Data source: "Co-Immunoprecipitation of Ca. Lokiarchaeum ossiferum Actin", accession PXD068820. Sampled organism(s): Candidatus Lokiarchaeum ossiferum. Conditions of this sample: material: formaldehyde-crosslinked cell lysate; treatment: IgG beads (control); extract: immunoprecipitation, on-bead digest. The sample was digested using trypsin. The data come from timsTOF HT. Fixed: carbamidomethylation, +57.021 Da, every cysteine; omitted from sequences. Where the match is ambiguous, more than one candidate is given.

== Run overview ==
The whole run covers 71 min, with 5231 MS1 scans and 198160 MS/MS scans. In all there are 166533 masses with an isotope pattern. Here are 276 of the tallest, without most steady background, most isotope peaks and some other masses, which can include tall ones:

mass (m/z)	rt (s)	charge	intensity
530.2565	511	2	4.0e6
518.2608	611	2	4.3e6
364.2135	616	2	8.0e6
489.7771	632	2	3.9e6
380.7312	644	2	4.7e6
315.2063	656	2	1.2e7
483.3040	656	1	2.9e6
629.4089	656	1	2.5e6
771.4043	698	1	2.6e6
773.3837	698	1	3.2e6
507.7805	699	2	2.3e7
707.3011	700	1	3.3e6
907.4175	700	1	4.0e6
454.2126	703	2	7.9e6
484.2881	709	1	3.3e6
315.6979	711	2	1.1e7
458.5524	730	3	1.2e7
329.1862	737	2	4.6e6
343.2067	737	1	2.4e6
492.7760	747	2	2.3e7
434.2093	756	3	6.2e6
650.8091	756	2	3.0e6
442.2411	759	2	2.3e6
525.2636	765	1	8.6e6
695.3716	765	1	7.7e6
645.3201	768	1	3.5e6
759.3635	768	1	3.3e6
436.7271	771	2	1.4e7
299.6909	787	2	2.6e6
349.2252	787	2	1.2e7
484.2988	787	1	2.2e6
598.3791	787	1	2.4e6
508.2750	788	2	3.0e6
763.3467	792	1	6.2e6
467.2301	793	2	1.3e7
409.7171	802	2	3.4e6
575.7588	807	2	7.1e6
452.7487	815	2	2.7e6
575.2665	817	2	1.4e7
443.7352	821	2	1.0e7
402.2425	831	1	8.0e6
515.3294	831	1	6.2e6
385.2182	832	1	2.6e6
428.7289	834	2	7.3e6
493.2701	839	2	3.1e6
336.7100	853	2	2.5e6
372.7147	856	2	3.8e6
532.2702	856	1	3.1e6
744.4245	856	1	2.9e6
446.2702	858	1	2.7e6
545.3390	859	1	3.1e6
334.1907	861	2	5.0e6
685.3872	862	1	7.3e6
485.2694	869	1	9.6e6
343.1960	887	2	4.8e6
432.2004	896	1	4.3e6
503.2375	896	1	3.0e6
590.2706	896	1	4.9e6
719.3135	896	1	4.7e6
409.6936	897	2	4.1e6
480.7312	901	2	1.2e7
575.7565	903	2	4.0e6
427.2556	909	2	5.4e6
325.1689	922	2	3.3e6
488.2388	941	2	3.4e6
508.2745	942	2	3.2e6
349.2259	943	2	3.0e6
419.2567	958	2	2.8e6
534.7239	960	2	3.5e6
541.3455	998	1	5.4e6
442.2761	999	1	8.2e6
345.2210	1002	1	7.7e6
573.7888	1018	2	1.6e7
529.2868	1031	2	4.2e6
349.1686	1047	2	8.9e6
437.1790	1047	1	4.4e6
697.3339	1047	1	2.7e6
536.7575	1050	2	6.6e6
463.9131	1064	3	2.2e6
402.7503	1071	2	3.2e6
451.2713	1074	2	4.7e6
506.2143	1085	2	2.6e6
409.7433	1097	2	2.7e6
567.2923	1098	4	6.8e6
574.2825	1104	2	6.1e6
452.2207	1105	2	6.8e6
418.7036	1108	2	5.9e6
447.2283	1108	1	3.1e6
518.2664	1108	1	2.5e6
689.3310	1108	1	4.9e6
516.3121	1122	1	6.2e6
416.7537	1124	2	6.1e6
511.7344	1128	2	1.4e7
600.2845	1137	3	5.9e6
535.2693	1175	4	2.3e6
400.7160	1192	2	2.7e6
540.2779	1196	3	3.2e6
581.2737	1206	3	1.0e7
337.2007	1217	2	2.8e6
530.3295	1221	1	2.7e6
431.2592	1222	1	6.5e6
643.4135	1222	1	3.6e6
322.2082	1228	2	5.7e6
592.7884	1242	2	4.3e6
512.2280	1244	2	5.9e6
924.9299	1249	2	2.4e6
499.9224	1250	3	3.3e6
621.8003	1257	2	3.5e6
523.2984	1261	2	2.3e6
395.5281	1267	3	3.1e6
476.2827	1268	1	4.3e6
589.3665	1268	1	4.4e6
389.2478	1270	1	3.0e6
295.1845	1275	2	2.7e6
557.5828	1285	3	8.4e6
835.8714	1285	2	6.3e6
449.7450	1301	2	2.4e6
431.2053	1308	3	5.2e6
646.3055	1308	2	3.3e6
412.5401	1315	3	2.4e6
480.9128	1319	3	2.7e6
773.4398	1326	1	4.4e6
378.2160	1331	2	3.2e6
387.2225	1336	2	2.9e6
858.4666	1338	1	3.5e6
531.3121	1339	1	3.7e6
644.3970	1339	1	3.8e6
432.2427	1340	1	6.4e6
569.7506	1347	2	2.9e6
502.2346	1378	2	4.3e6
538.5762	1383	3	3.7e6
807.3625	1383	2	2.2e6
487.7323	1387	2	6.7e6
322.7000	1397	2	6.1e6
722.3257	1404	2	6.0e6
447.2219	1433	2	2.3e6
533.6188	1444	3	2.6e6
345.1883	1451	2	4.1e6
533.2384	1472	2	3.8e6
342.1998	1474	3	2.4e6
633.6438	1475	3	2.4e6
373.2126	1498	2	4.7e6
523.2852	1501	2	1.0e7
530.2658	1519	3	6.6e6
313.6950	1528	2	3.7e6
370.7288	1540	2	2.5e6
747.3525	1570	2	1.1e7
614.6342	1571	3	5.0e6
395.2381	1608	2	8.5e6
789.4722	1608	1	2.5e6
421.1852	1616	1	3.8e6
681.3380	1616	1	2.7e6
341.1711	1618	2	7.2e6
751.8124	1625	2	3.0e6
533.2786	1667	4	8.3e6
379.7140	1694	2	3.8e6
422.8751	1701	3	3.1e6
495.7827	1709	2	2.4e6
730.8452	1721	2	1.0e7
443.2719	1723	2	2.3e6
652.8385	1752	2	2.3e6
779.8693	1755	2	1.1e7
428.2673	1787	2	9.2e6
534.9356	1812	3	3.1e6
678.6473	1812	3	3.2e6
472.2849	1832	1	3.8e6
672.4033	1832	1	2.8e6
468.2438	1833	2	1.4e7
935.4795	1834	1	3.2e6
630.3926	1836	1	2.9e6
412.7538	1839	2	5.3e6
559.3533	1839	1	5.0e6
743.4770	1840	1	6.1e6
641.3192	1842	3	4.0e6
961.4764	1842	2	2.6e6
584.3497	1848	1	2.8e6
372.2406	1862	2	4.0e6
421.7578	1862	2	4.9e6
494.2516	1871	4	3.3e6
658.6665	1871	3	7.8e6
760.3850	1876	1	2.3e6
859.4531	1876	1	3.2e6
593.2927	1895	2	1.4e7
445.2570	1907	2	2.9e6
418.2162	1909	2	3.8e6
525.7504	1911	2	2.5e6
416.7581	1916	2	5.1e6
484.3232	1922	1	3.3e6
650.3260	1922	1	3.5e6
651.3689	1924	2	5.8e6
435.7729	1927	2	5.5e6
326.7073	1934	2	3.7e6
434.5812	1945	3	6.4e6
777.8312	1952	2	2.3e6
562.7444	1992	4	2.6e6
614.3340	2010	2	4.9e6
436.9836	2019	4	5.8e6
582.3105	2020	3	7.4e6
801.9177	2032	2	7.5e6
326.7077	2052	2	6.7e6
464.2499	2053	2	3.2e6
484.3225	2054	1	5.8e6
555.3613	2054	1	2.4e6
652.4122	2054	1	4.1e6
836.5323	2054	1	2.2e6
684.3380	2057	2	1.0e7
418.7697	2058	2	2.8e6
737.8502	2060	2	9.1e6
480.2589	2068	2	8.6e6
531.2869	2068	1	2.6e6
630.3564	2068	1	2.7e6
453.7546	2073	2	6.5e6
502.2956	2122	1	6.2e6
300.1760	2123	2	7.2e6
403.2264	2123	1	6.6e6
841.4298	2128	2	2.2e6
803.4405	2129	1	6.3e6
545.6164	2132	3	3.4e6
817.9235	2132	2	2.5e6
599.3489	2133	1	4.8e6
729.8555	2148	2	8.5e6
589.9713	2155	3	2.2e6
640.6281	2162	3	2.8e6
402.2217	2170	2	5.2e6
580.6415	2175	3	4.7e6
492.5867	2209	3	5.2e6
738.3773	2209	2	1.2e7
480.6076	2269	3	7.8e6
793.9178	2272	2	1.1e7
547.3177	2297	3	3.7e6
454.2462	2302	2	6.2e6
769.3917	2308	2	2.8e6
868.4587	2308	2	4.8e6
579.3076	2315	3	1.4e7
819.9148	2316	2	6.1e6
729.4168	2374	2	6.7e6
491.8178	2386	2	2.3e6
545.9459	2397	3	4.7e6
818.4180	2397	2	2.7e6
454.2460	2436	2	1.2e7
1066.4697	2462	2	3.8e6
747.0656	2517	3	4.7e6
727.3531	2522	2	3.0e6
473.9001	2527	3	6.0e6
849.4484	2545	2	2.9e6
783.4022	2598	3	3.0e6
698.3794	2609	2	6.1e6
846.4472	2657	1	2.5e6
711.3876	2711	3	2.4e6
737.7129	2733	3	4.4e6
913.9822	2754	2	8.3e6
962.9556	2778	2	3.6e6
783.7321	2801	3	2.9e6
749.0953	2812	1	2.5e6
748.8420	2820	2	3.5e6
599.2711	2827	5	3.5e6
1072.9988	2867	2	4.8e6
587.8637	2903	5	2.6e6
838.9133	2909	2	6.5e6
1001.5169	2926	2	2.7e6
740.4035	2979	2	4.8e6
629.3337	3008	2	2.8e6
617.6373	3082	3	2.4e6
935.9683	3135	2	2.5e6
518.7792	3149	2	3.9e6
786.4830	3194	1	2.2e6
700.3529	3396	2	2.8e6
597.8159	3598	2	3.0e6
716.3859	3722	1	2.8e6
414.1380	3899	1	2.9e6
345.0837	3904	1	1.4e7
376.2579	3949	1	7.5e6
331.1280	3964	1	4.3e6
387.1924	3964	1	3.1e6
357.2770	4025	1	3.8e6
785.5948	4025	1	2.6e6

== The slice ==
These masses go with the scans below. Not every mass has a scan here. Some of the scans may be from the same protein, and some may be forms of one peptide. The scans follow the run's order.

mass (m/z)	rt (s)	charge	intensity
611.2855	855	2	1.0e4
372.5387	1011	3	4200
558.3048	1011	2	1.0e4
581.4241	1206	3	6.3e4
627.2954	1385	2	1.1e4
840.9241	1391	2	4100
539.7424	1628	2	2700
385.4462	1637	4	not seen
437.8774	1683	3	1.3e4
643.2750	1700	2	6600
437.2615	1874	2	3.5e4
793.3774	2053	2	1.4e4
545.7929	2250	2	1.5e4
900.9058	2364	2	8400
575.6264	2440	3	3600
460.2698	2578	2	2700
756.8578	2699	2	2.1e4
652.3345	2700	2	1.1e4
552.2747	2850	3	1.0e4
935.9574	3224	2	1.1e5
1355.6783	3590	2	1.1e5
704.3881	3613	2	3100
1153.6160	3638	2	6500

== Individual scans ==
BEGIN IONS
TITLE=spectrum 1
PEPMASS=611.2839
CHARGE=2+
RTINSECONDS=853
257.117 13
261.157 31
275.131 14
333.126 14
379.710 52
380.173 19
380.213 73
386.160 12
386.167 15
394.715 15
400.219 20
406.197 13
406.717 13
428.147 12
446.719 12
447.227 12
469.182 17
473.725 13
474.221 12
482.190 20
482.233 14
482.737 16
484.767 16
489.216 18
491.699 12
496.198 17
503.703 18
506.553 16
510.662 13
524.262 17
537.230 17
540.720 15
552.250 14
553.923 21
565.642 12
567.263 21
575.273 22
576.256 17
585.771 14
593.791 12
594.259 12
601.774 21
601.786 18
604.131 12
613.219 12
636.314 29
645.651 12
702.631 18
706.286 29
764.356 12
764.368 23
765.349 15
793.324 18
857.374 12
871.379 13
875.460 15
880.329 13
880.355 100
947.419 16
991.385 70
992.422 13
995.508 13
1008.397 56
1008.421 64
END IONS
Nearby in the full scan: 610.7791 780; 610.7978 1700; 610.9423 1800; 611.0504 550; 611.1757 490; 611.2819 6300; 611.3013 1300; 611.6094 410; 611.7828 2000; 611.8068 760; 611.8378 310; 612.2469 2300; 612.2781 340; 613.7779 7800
Peaks accounted for: y6 706.29, y7 +S 793.32, y8 +S 880.36, y9 +Q 1008.42, y9-NH3 991.39, y9-NH3 2+ 496.20, y10-H2O 2+ 552.25, precursor-H2O 2+ 601.79
Possible identities:
1) VLQSSDEGEEK at M+1 (prob. 80%)
From: Uncharacterized protein (NEF87_001179, A0ABY6HQY9), if the peptide is right

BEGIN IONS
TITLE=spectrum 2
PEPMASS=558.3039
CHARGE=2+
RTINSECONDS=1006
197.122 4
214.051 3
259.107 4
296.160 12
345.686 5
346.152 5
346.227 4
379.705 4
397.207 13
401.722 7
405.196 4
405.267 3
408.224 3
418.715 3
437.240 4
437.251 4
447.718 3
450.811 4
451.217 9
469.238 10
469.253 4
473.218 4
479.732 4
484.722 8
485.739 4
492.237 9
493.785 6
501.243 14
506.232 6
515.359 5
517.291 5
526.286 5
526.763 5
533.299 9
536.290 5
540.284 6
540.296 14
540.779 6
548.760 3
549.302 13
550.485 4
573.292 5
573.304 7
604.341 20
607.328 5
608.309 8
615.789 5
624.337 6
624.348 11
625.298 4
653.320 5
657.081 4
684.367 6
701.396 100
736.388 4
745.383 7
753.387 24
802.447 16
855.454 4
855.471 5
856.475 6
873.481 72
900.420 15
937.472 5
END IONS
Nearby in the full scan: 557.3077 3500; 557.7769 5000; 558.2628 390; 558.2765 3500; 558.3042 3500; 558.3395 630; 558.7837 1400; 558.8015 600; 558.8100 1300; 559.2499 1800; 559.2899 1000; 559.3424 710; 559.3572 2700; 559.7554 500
Peaks accounted for: y4 533.30, y5 +A 604.34, y6 +P 701.40, y7 +T 802.45, y7 2+ 401.72, y8 +A 873.48, y8 2+ 437.24, y9 2+ +I 493.79, y6-NH3 684.37, y8-H2O 855.47, b3-H2O 296.16, b4-H2O 397.21, precursor-H2O 2+ 549.30
Possible identities:
1) EIATPAETRK (prob. 99%)
From: 3-keto-5-aminohexanoate cleavage protein (NEF87_002601, A0ABY6HS27)

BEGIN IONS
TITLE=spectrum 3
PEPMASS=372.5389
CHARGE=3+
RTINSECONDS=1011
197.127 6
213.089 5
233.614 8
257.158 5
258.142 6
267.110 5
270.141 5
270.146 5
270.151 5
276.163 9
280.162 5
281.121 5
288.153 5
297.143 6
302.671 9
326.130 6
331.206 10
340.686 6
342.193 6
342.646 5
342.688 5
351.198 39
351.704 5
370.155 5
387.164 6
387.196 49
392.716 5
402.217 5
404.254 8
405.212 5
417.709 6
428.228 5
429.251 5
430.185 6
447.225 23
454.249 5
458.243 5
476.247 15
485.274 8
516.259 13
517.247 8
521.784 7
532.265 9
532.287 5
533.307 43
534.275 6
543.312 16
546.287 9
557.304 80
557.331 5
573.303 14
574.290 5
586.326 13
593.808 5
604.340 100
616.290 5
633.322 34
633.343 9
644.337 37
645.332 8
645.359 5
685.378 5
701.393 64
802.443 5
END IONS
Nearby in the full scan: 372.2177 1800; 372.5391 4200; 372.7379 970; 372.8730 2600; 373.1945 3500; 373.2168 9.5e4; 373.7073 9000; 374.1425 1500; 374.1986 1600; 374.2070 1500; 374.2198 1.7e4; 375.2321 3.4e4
The same neutral mass as scan 2, at another charge and at about the same time. Shared peaks include scan 2's y4, y5, y6 and y7.
Peaks accounted for: y3 +TRK 404.25, y4 +E 533.31, y5 +A 604.34, y5 2+ 302.67, y6 +P 701.39, y6 2+ 351.20, y7 +T 802.44, y5-H2O 586.33, y6-H2O 2+ 342.19, y6-NH3 2+ 342.69, y7-H2O 2+ 392.72, y9-NH3 2+ 485.27, b9-H2O 2+ 476.25, internal-ATP 270.15, internal-ETR 387.20
Possible identities:
1) EIATPAETRK (prob. 98%)
From: 3-keto-5-aminohexanoate cleavage protein (NEF87_002601, A0ABY6HS27)

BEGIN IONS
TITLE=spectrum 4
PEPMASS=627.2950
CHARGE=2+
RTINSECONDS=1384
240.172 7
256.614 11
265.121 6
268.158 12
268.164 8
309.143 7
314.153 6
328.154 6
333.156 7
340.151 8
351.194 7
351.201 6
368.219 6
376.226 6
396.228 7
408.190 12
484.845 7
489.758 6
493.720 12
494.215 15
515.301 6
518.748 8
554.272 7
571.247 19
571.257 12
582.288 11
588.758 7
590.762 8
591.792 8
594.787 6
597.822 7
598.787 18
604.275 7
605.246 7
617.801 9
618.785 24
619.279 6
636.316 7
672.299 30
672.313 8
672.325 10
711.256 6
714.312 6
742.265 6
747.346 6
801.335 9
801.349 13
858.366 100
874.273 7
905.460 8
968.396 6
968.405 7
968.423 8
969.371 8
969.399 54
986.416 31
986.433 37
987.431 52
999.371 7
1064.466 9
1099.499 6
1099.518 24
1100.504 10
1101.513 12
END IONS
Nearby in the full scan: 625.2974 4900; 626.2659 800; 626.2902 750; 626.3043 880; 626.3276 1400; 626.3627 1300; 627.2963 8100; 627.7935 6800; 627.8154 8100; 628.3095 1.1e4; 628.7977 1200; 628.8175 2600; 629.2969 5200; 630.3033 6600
Peaks accounted for: y3 +TCK 408.19, y4 +Y 571.26, y5 +T 672.30, y6 +E 801.35, y7 +G 858.37, y8 +Q 986.43, y8 2+ 493.72, y9 +I 1099.52, y10 2+ +P 598.79, b3 +GPI 268.16, b4 +Q 396.23, b6 +GE 582.29, y8-H2O 968.42, y8-NH3 969.40, a3 240.17, precursor-NH3 2+ 618.79, internal-TY 265.12
Possible identities:
1) GPIQGETYTCK (prob. 99%)
From: RING-type domain-containing protein (NEF87_001898, A0ABY6HQ19)

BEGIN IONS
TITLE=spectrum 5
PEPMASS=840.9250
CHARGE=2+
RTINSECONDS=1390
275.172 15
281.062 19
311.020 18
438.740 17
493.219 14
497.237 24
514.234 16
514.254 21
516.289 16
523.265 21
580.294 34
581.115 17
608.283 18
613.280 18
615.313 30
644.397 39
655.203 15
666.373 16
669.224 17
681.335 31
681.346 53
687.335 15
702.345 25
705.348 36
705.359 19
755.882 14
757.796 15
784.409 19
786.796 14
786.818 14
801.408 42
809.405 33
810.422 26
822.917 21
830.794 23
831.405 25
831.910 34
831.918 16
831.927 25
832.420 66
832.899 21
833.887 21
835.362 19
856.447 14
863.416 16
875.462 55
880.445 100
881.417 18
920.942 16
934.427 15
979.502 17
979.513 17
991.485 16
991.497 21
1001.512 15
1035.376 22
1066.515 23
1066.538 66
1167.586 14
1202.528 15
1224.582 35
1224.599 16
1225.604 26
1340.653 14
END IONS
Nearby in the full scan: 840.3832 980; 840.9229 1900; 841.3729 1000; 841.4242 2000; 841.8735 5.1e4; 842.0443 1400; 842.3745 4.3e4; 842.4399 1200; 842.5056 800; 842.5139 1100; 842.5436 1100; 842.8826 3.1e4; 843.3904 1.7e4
Peaks accounted for: y5 523.27, y6 +G 580.29, y7 +T 681.35, y8 +Q 809.41, y9 +A 880.45, y10 +V 979.50, y11 +S 1066.54, y12 +T 1167.59, y13 +G 1224.60, y15 2+ +AN 705.35, y16 2+ +T 755.88, b6 514.25, b7 +T 615.31, b8 +S 702.35, b9 +V 801.41, y9-NH3 863.42, b6-NH3 497.24, precursor-H2O 2+ 831.92, precursor-NH3 2+ 832.42
Possible identities:
1) GITANGTSVAQTGSTTSK (prob. 99%)
From: Zinc-ribbon domain-containing protein (NEF87_001693, A0ABY6HQ00)

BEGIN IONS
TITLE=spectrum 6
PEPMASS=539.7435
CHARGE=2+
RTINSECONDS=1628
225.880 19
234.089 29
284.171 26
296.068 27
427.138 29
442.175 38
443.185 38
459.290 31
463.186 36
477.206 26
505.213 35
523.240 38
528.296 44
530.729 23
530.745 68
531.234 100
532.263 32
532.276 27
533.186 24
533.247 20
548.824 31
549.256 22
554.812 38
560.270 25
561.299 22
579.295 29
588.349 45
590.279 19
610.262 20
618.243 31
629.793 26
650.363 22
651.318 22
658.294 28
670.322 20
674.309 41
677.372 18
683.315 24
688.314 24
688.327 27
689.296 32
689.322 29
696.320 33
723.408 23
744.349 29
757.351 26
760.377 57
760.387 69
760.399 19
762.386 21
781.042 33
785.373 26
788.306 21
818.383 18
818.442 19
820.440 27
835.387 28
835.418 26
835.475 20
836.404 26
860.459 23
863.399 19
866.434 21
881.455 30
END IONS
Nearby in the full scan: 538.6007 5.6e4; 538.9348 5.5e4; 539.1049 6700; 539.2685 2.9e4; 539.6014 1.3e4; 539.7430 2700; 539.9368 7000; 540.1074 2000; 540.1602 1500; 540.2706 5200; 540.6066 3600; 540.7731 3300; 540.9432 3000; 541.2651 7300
Peaks accounted for: y2 +HK 284.17, y4 +MI 528.30, y5 +C 688.33, y6 +F 835.39, y6-NH3 818.38, b4-H2O 533.19, precursor-H2O 2+ 530.75, precursor-NH3 2+ 531.23
Possible identities:
1) ENFCMIHK (prob. 98%)
From: RING-type domain-containing protein (NEF87_001898, A0ABY6HQ19)

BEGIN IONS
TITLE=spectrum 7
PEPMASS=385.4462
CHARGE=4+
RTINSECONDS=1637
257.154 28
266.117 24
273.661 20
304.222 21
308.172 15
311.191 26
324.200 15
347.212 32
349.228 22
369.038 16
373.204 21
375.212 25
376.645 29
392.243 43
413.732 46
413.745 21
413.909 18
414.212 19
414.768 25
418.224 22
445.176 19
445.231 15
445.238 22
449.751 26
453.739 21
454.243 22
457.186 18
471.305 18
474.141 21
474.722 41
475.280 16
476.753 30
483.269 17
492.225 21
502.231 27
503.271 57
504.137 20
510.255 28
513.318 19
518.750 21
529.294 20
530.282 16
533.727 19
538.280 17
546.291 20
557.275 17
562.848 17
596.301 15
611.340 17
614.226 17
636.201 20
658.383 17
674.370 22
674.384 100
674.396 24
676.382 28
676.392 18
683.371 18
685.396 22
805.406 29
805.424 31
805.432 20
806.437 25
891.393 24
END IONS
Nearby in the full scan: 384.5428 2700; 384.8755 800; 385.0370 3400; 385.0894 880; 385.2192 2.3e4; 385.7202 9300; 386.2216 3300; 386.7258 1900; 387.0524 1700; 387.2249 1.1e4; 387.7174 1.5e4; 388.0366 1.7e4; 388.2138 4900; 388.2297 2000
Peaks accounted for: y5 674.38, y6 +M 805.42, y8 2+ +AC 518.75, b3 +ARF 375.21, b4 +Q 503.27, y7-NH3 2+ 474.72, a4 475.28
Possible identities:
1) ARFQACMEEIRK (prob. 90%)
From: 3-keto-5-aminohexanoate cleavage protein (NEF87_002601, A0ABY6HS27)

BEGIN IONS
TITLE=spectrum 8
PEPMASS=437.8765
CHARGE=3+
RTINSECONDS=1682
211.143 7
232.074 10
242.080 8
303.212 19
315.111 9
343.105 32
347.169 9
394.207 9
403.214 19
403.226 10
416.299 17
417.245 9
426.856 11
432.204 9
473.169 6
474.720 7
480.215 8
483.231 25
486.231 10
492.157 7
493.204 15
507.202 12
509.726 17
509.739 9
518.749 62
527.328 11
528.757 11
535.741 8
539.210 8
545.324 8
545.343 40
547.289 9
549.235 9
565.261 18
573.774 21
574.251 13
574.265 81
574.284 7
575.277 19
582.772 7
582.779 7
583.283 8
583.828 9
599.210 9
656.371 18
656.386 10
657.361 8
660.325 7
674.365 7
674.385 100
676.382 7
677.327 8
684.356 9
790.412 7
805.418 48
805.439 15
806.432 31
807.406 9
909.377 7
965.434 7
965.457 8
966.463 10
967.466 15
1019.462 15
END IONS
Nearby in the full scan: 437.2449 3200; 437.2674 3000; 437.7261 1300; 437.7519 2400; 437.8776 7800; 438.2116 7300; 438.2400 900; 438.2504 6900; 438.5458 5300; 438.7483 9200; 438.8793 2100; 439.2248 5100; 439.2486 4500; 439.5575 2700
Relative to scan 7, the neutral mass is about 227.15 Da lighter. The peaks in common include scan 7's y5, y6 and y8 2+.
Peaks accounted for: y2 +RK 303.21, y3 +I 416.30, y4 +E 545.34, y5 +E 674.39, y6 +M 805.42, y6 2+ 403.21, y7 +C 965.46, y7 2+ 483.23, y8 2+ +A 518.75, y9 2+ +Q 582.78, b3 +FQA 347.17, b4 +C 507.20, y4-H2O 527.33, y5-H2O 656.37, y5-NH3 657.36, y6-H2O 2+ 394.21, y7-NH3 2+ 474.72, y8-NH3 1019.46, y8-H2O 2+ 509.74, y9-H2O 2+ 573.77, y9-NH3 2+ 574.27, b9-H2O 2+ 574.25, precursor-NH3 3+ 432.20, internal-AC 232.07, internal-ACME 492.16, y9 2+ iso1 583.28, y7 iso1 966.46
Possible identities:
1) FQACMEEIRK (prob. 99%)
From: 3-keto-5-aminohexanoate cleavage protein (NEF87_002601, A0ABY6HS27)

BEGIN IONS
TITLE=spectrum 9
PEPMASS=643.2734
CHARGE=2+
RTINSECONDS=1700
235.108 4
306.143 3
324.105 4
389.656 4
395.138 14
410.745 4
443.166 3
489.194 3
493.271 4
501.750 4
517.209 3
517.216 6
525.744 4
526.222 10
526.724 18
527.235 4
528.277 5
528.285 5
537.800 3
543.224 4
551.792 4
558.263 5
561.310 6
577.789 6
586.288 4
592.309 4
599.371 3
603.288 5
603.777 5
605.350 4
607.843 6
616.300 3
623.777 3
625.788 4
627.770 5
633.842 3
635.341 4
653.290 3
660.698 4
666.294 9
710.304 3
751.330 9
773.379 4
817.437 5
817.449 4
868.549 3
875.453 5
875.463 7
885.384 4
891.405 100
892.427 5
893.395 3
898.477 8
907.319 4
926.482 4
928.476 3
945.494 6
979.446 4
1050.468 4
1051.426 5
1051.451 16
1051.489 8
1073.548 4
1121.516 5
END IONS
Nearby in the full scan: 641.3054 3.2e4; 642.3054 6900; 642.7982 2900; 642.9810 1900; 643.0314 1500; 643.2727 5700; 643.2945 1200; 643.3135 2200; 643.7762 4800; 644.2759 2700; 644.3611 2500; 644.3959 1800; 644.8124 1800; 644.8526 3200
Peaks accounted for: y6 666.29, y8 +PQ 891.41, y9 +C 1051.43, y9 2+ 526.22, b2 +AY 235.11, b3 +C 395.14, y9-H2O 2+ 517.22, internal-PQGME 543.22
Possible identities:
1) AYCPQGMEMAK (prob. 90%)
From: UDP-glucose 6-dehydrogenase (NEF87_004130, A0ABY6HWD6)

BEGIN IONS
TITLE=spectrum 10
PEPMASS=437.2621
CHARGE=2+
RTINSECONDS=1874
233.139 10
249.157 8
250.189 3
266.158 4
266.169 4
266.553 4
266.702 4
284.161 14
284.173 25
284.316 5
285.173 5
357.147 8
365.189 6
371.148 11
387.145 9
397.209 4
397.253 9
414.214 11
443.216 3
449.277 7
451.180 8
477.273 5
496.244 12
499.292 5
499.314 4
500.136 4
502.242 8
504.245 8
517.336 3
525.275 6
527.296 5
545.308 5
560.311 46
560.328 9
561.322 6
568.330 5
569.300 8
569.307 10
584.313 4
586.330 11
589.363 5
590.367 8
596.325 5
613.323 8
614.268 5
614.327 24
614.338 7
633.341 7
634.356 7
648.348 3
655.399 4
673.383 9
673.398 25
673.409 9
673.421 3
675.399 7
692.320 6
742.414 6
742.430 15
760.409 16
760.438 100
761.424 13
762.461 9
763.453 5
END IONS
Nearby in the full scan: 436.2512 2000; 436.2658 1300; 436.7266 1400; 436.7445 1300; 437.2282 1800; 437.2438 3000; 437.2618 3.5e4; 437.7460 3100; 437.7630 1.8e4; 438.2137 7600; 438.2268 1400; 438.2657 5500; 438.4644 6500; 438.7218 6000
Peaks accounted for: y2 +HK 284.17, y3 +L 397.25, y4 +Y 560.31, y5 +L 673.40, y6 +S 760.44, b4 477.27, y2-H2O 266.16, y6-H2O 742.43, a4 449.28, internal-YLH 414.21, internal-LYLH 527.30
Possible identities:
1) ISLYLHK (prob. 80%)
From: GTP-binding protein (NEF87_004663, A0ABY6HYA9), if the peptide is right

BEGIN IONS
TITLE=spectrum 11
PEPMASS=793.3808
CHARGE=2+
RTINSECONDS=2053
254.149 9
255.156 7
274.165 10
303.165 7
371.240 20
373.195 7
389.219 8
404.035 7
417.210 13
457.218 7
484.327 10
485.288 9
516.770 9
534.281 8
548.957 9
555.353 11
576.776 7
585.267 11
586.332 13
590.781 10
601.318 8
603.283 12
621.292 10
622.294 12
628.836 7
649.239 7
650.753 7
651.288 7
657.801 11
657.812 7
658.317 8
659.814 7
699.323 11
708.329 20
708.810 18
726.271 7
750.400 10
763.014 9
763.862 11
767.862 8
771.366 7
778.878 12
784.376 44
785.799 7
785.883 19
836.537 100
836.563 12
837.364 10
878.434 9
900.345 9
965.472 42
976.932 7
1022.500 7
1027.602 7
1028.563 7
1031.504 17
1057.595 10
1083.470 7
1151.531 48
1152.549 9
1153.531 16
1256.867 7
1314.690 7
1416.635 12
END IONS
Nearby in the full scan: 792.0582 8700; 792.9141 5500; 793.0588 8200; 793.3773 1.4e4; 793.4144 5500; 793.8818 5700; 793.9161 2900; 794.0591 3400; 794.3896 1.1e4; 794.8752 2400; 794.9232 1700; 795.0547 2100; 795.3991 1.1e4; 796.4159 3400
Peaks accounted for: y3 +PVR 371.24, y4 +N 485.29, y5 +T 586.33, y7 +EY 878.43, y8 +S 965.47, y10 +GE 1151.53, y11 2+ +Y 657.80, b6 621.29, b7 +S 708.33, b8 +E 837.36, y12-H2O 2+ 699.32, b3-H2O 254.15, b4-H2O 417.21, b6-H2O 603.28, b10-H2O 1083.47, precursor-H2O 2+ 784.38
Possible identities:
1) GLTYGESEYTNPVR (prob. 99%)
From: DUF1667 domain-containing protein (NEF87_004177, A0ABY6HYE8)

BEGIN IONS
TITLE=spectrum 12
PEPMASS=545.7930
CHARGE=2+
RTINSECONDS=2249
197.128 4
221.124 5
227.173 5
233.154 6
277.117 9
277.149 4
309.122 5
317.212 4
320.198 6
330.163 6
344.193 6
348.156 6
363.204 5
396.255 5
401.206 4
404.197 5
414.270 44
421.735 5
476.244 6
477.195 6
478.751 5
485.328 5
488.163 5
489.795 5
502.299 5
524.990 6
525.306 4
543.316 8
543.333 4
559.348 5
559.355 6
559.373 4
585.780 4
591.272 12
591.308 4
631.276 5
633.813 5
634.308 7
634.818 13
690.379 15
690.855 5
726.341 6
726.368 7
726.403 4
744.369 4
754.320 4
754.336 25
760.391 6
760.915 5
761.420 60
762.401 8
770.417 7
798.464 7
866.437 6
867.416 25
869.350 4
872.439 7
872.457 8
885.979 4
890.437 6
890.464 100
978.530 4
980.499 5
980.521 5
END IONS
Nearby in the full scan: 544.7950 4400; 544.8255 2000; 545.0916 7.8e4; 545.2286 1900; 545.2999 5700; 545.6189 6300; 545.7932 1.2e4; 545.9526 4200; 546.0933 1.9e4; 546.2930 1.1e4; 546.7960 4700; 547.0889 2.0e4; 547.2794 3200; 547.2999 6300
Peaks accounted for: y3 +VAK 317.21, y4 +P 414.27, y5 +E 543.32, y6 +F 690.38, y7 +A 761.42, y8 +E 890.46, b3 +SLE 330.16, b4 +A 401.21, y5-H2O 525.31, y8-H2O 872.46, internal-PV 197.13, internal-FE 277.12, internal-EAF 348.16, internal-EAFE 477.20
Possible identities:
1) SLEAFEPVAK (prob. 99%)
From: GTP-binding protein (NEF87_004663, A0ABY6HYA9)

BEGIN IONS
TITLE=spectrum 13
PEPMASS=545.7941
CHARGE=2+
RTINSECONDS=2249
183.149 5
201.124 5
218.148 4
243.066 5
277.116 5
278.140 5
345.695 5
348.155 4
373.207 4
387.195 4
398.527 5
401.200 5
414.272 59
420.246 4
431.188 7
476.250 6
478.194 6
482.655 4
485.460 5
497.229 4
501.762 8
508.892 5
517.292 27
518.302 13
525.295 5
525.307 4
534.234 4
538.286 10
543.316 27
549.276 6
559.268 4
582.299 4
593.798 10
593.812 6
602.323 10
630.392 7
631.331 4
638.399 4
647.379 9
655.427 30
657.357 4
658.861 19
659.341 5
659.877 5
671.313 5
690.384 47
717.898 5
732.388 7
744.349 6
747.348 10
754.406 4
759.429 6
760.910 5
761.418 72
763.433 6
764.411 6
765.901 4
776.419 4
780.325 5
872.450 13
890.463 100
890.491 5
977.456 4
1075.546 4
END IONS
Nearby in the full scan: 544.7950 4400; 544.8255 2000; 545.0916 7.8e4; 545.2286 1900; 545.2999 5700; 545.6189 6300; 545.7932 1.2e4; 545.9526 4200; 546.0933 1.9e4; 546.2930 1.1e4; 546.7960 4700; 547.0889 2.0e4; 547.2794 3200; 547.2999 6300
The same precursor as scan 12 and at about the same time. Recurring here: scan 12's b4, y4, y5, y6, y7 and y8.
Peaks accounted for: y2 +AK 218.15, y4 +PV 414.27, y5 +E 543.32, y6 +F 690.38, y6 2+ 345.70, y7 +A 761.42, y8 +E 890.46, b2 +SL 201.12, b4 +EA 401.20, y5-H2O 525.31, y8-H2O 872.45, a4 373.21, internal-EAF 348.16
Possible identities:
1) SLEAFEPVAK (prob. 99%)
From: GTP-binding protein (NEF87_004663, A0ABY6HYA9)

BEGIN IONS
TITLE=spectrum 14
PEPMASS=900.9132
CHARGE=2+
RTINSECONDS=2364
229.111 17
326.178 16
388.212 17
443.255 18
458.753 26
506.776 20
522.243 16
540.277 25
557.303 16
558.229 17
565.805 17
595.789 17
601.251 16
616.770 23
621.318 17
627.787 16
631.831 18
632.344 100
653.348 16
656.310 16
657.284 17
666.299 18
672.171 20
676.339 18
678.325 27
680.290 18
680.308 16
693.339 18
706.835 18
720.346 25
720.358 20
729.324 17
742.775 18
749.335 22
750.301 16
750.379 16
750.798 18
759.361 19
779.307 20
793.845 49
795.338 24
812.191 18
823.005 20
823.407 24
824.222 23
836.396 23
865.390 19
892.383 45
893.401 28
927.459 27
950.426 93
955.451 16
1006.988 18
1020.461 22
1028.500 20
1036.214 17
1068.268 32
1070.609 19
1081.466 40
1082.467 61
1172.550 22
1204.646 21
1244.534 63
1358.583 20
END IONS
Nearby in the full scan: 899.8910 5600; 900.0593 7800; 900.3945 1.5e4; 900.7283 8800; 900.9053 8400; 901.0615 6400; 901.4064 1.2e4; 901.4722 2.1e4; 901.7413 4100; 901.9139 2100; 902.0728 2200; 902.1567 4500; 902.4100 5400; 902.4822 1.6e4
Peaks accounted for: y5 678.33, y6 +A 749.34, y7 +S 836.40, y8 +N 950.43, y9 +M 1081.47, y10 +Y 1244.53, y11 +N 1358.58, y12 2+ +V 729.32, y13 2+ +E 793.85, b4 443.26, b5 +N 557.30, b6 +Y 720.36, b5-NH3 540.28, precursor-NH3 2+ 892.38
Possible identities:
1) ITEVNYMNSAEECIK (prob. 99%)
From: UDP-glucose 6-dehydrogenase (NEF87_004130, A0ABY6HWD6)

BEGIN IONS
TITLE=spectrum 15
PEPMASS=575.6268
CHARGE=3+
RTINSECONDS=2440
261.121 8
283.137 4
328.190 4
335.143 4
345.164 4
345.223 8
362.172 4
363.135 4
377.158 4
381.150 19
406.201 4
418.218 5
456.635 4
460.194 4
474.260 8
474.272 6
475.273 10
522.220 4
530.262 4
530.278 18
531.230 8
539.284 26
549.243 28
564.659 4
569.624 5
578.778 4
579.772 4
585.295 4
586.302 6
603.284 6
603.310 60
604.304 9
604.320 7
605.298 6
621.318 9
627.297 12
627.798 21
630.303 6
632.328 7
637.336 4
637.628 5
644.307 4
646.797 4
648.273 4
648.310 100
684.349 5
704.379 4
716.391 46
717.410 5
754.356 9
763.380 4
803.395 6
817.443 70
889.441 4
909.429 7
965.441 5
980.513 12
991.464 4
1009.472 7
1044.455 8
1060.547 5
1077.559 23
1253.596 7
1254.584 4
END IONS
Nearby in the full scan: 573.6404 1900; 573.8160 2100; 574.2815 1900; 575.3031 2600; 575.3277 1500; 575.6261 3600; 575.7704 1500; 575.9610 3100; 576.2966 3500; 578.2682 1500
Peaks accounted for: y3 +IGR 345.22, y4 +E 474.27, y5 +E 603.31, y6 +I 716.39, y7 +T 817.44, y8 +Y 980.51, y9 +P 1077.56, y9 2+ 539.28, b3 +EHN 381.15, b5 +PA 549.24, b6 +V 648.31, b9 +PYT 1009.47, y5-H2O 585.30, y9-NH3 1060.55, y9-H2O 2+ 530.28, b4-H2O 460.19, b5-H2O 531.23, b6-H2O 630.30, b9-H2O 991.46, precursor-H2O 3+ 569.62, internal-PY 261.12, internal-PYT 362.17
Possible identities:
1) EHNPAVPYTIEEIGR (prob. 99%)
From: 3-keto-5-aminohexanoate cleavage protein (NEF87_002601, A0ABY6HS27)

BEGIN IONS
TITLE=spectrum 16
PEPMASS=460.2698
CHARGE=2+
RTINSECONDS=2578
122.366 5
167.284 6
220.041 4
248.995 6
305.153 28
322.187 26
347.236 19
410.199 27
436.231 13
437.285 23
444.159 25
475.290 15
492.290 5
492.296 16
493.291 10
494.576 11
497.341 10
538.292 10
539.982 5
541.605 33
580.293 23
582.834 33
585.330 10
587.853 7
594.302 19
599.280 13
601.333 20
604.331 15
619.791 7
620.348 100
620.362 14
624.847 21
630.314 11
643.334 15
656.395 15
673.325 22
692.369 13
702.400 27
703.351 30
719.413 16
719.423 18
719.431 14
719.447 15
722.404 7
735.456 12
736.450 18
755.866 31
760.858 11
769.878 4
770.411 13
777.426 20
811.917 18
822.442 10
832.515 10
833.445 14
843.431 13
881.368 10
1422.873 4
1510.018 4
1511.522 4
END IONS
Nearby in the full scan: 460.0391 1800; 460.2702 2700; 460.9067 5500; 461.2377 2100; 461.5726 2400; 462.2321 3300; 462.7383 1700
Peaks accounted for: y2 +FR 322.19, y4 +GI 492.29, y5 +Q 620.35, y6 +V 719.42, y7 +I 832.52, y6-NH3 702.40
Possible identities:
1) SIVQGIFR (prob. 85%)
From: Uncharacterized protein (NEF87_001179, A0ABY6HQY9)

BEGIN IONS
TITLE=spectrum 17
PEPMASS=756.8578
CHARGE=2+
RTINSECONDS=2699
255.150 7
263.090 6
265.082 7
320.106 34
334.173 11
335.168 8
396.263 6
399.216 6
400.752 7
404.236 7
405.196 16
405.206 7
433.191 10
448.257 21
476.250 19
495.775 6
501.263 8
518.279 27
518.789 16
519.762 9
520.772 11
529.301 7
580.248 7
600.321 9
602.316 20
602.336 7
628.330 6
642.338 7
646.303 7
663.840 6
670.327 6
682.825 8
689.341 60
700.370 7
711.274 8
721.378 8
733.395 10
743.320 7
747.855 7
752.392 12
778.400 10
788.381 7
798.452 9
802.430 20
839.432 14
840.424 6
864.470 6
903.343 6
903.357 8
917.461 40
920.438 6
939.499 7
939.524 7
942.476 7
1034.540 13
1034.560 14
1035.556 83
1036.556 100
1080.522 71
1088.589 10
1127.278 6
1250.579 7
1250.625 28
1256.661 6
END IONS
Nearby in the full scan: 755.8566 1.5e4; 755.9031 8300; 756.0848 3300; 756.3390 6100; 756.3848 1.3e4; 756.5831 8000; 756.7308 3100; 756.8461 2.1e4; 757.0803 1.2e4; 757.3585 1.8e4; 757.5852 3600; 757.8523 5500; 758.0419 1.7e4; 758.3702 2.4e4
Peaks accounted for: y5 602.32, y6 +S 689.34, y7 +L 802.43, y8 +D 917.46, y9 +Y 1080.52, y11 +GI 1250.63, b2 +MM 263.09, b3 +G 320.11, b4 +I 433.19, b6 +YD 711.27, y12-NH3 2+ 682.83, a4 405.20, precursor-H2O 2+ 747.86
Possible identities:
1) MMGIYDLSPTQEK (prob. 99%)
From: GTP-binding protein (NEF87_004663, A0ABY6HYA9)

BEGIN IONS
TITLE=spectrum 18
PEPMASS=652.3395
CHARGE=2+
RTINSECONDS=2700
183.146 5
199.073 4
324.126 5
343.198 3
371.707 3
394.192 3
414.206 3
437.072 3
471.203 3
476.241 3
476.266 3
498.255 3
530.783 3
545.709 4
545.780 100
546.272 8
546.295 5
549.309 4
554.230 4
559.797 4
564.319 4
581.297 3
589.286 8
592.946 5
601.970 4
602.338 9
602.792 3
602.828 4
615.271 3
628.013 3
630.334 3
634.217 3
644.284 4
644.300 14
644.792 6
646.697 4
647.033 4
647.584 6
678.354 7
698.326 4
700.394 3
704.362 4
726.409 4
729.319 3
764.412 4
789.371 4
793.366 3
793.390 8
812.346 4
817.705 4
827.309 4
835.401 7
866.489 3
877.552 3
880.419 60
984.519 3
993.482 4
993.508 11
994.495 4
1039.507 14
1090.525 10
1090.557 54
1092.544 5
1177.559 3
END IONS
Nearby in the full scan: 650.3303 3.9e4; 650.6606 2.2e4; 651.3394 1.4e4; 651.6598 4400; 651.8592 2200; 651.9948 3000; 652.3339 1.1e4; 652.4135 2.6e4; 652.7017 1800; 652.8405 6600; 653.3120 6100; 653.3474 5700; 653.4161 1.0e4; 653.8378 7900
Peaks accounted for: y4 549.31, y5 +E 678.35, y6 +D 793.39, y7 +S 880.42, y8 +I 993.51, y9 +P 1090.56, y9 2+ 545.78
Possible identities:
1) NVPISDELFNR (prob. 99%)
From: GTP-binding protein (NEF87_004663, A0ABY6HYA9)

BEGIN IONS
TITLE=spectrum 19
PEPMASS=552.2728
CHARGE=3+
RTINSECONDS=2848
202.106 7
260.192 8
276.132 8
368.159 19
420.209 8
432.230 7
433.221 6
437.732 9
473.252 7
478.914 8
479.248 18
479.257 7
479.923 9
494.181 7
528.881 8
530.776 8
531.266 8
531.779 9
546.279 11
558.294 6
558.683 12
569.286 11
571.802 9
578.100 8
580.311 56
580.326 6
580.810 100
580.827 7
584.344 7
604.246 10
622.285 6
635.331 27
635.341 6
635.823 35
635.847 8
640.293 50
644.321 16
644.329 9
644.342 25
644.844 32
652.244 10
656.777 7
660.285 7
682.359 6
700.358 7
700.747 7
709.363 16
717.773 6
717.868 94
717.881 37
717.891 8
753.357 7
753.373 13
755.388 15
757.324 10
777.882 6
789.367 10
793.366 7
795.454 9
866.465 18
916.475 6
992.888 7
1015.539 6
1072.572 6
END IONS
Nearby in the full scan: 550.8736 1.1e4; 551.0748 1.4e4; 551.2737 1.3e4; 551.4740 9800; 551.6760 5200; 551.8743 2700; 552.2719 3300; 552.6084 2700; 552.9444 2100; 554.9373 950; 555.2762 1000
Peaks accounted for: y6 640.29, y7 +L 753.37, y8 +L 866.47, y10 2+ +GH 530.78, y11 2+ +V 580.31, y12 2+ +Q 644.34, y13 2+ +F 717.87, b3 +GYF 368.16, b7 789.37, b9 +LL 1015.54, b10 +G 1072.57, y6-H2O 622.29, y11-NH3 2+ 571.80, y12-H2O 2+ 635.33, y12-NH3 2+ 635.82, y13-NH3 2+ 709.36, precursor-H2O 3+ 546.28, y12 2+ iso1 644.84
Possible identities:
1) GYFQVGHLLGGYTDK (prob. 99%)
From: Proteasome subunit beta (psmB, A0ABY6HV70)

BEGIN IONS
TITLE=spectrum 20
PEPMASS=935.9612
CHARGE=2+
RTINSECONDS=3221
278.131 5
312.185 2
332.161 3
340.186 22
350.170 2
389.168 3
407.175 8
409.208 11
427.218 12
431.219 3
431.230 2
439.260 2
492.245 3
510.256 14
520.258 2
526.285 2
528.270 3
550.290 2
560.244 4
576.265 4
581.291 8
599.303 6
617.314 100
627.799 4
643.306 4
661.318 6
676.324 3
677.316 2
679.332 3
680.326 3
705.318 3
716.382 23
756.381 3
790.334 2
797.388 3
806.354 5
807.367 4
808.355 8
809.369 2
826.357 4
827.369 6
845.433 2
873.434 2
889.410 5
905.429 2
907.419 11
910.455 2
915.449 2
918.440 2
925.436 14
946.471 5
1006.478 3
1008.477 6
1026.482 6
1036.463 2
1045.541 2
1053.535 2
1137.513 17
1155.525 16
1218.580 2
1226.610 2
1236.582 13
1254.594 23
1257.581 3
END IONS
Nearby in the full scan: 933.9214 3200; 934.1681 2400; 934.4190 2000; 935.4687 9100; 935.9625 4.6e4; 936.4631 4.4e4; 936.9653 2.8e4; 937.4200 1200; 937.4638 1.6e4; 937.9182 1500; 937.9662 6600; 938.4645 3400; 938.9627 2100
Peaks accounted for: b7 705.32
Possible identities:
1) EGGAIYNLGGYGSLLEEK at M+1 (prob. 45%)
2) EGGAIYN(+0.98)LGGYGSLLEEK (prob. 10%)
From: Proteasome subunit beta (psmB, A0ABY6HV70), if the peptide is right

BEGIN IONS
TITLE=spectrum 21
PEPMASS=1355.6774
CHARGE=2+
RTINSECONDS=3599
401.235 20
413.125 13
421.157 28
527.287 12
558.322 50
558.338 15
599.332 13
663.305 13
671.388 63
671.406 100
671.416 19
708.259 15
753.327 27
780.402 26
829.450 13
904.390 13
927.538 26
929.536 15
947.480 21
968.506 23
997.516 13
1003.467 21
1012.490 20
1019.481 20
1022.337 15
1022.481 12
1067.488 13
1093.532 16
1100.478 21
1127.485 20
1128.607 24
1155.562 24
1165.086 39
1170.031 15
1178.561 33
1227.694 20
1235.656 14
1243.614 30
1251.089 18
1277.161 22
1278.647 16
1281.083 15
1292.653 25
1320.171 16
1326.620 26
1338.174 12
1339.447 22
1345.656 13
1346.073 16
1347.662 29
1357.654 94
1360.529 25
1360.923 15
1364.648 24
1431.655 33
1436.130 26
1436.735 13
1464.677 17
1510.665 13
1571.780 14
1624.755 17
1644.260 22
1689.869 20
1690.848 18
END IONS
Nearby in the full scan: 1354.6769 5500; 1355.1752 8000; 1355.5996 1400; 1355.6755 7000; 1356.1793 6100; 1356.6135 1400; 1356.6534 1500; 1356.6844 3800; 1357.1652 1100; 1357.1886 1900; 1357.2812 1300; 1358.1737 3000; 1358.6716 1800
Peaks accounted for: no ion series assigned
Possible identities: none found

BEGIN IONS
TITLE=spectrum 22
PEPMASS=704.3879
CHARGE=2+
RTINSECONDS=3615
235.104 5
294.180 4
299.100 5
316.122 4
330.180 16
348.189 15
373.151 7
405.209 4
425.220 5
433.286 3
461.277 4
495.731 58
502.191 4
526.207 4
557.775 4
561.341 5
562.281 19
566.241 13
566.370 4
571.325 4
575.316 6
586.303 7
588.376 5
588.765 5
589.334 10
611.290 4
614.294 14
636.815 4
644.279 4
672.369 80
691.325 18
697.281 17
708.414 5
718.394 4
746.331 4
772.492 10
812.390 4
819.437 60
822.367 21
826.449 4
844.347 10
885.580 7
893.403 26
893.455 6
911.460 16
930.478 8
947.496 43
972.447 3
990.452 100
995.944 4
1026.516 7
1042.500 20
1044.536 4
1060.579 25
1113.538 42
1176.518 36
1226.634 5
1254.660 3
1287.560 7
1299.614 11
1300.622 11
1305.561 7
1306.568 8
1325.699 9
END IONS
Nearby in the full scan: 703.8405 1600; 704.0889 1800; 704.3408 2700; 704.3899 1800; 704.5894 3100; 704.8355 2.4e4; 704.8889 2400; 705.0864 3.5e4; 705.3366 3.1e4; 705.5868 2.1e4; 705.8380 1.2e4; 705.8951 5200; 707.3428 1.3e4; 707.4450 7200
Peaks accounted for: y3 +ETR 405.21, y5 +GI 575.32, y6 +P 672.37, y7 +F 819.44, y8 +Q 947.50, y9 +L 1060.58, b3 +FSI 348.19, b4 +L 461.28, b5 +Q 589.33, b3-H2O 330.18, b5-H2O 571.33, b6-H2O 718.39, a5 561.34
Possible identities:
1) FSILQFPGIETR (prob. 99%)
From: 50S ribosomal protein L35Ae (NEF87_004526, A0ABY6I094)

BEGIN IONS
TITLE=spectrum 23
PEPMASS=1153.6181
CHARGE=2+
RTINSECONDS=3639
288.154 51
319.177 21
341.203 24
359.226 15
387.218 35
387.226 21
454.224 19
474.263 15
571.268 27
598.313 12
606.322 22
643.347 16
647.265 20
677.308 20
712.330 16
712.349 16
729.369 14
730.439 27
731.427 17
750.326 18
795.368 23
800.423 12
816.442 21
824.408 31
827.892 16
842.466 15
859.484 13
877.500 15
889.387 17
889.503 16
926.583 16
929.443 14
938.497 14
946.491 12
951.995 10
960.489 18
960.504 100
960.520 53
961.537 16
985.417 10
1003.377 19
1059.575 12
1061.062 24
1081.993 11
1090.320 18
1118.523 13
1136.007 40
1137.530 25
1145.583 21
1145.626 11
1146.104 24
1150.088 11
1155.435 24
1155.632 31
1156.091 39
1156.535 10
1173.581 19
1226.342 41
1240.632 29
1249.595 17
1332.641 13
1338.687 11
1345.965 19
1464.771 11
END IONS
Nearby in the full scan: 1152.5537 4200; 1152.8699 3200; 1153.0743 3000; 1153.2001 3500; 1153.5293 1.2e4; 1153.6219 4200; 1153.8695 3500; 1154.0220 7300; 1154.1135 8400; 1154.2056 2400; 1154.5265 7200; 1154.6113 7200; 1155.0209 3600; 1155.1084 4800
Peaks accounted for: y4 454.22, y7 +LEQ 824.41, y13 1464.77, y18 2+ 960.50, y20 2+ +VV 1059.58, b3 +STV 288.15, b4 +V 387.23, b8 729.37, b9 +L 842.47, y18-NH3 2+ 952.00, b10-H2O 938.50, a4 359.23
Possible identities:
1) STVVPGTSLNTVNVLLEQYSGK (prob. 90%)
From: UDP-glucose 6-dehydrogenase (NEF87_004130, A0ABY6HWD6)

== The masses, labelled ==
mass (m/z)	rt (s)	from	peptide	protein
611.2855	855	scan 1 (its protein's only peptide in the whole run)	VLQSSDEGEEK at M+1 (uncertain)	Uncharacterized protein (A0ABY6HQY9), if the peptide is right (rests on one peptide)
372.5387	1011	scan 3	EIATPAETRK	3-keto-5-aminohexanoate cleavage protein (A0ABY6HS27)
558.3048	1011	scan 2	EIATPAETRK	3-keto-5-aminohexanoate cleavage protein (A0ABY6HS27)
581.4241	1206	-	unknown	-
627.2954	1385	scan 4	GPIQGETYTCK	RING-type domain-containing protein (A0ABY6HQ19)
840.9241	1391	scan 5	GITANGTSVAQTGSTTSK	Zinc-ribbon domain-containing protein (A0ABY6HQ00)
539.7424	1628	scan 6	ENFCMIHK	RING-type domain-containing protein (A0ABY6HQ19)
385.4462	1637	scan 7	ARFQACMEEIRK	3-keto-5-aminohexanoate cleavage protein (A0ABY6HS27)
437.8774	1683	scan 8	FQACMEEIRK	3-keto-5-aminohexanoate cleavage protein (A0ABY6HS27)
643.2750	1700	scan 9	AYCPQGMEMAK	UDP-glucose 6-dehydrogenase (A0ABY6HWD6)
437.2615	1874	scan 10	ISLYLHK (uncertain)	GTP-binding protein (A0ABY6HYA9), if the peptide is right
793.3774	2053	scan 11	GLTYGESEYTNPVR	DUF1667 domain-containing protein (A0ABY6HYE8)
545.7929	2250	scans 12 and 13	SLEAFEPVAK	GTP-binding protein (A0ABY6HYA9)
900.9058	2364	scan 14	ITEVNYMNSAEECIK	UDP-glucose 6-dehydrogenase (A0ABY6HWD6)
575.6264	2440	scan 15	EHNPAVPYTIEEIGR	3-keto-5-aminohexanoate cleavage protein (A0ABY6HS27)
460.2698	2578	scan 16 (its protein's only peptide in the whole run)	SIVQGIFR	Uncharacterized protein (A0ABY6HQY9) (rests on one peptide)
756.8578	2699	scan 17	MMGIYDLSPTQEK	GTP-binding protein (A0ABY6HYA9)
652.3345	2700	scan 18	NVPISDELFNR	GTP-binding protein (A0ABY6HYA9)
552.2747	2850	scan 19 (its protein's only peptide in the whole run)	GYFQVGHLLGGYTDK	psmB (rests on one peptide)
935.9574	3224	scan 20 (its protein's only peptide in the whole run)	EGGAIYNLGGYGSLLEEK at M+1 (only a guess)	psmB, if the peptide is right (rests on one peptide)
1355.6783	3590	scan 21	unknown	-
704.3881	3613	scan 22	FSILQFPGIETR	50S ribosomal protein L35Ae (A0ABY6I094)
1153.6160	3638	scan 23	STVVPGTSLNTVNVLLEQYSGK	UDP-glucose 6-dehydrogenase (A0ABY6HWD6)

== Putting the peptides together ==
- Scans 2, 3, 7, 8 and 15: 4 peptides of 3-keto-5-aminohexanoate cleavage protein (NEF87_002601, A0ABY6HS27). These scans cover residues 18-32, 61-72 and 258-267 of its 273 residues.
- Scans 4 and 6: 2 peptides of RING-type domain-containing protein (NEF87_001898, A0ABY6HQ19). These scans cover residues 22-40 of its 73 residues.
- Scans 9, 14 and 23: 3 peptides of UDP-glucose 6-dehydrogenase (NEF87_004130, A0ABY6HWD6). These scans cover residues 123-144, 354-364 and 372-386 of its 435 residues.
- Scans 12, 13, 17 and 18: 3 peptides of GTP-binding protein (NEF87_004663, A0ABY6HYA9). These scans cover residues 3-13, 22-31 and 33-45 of its 222 residues. Scan 10 may belong here too.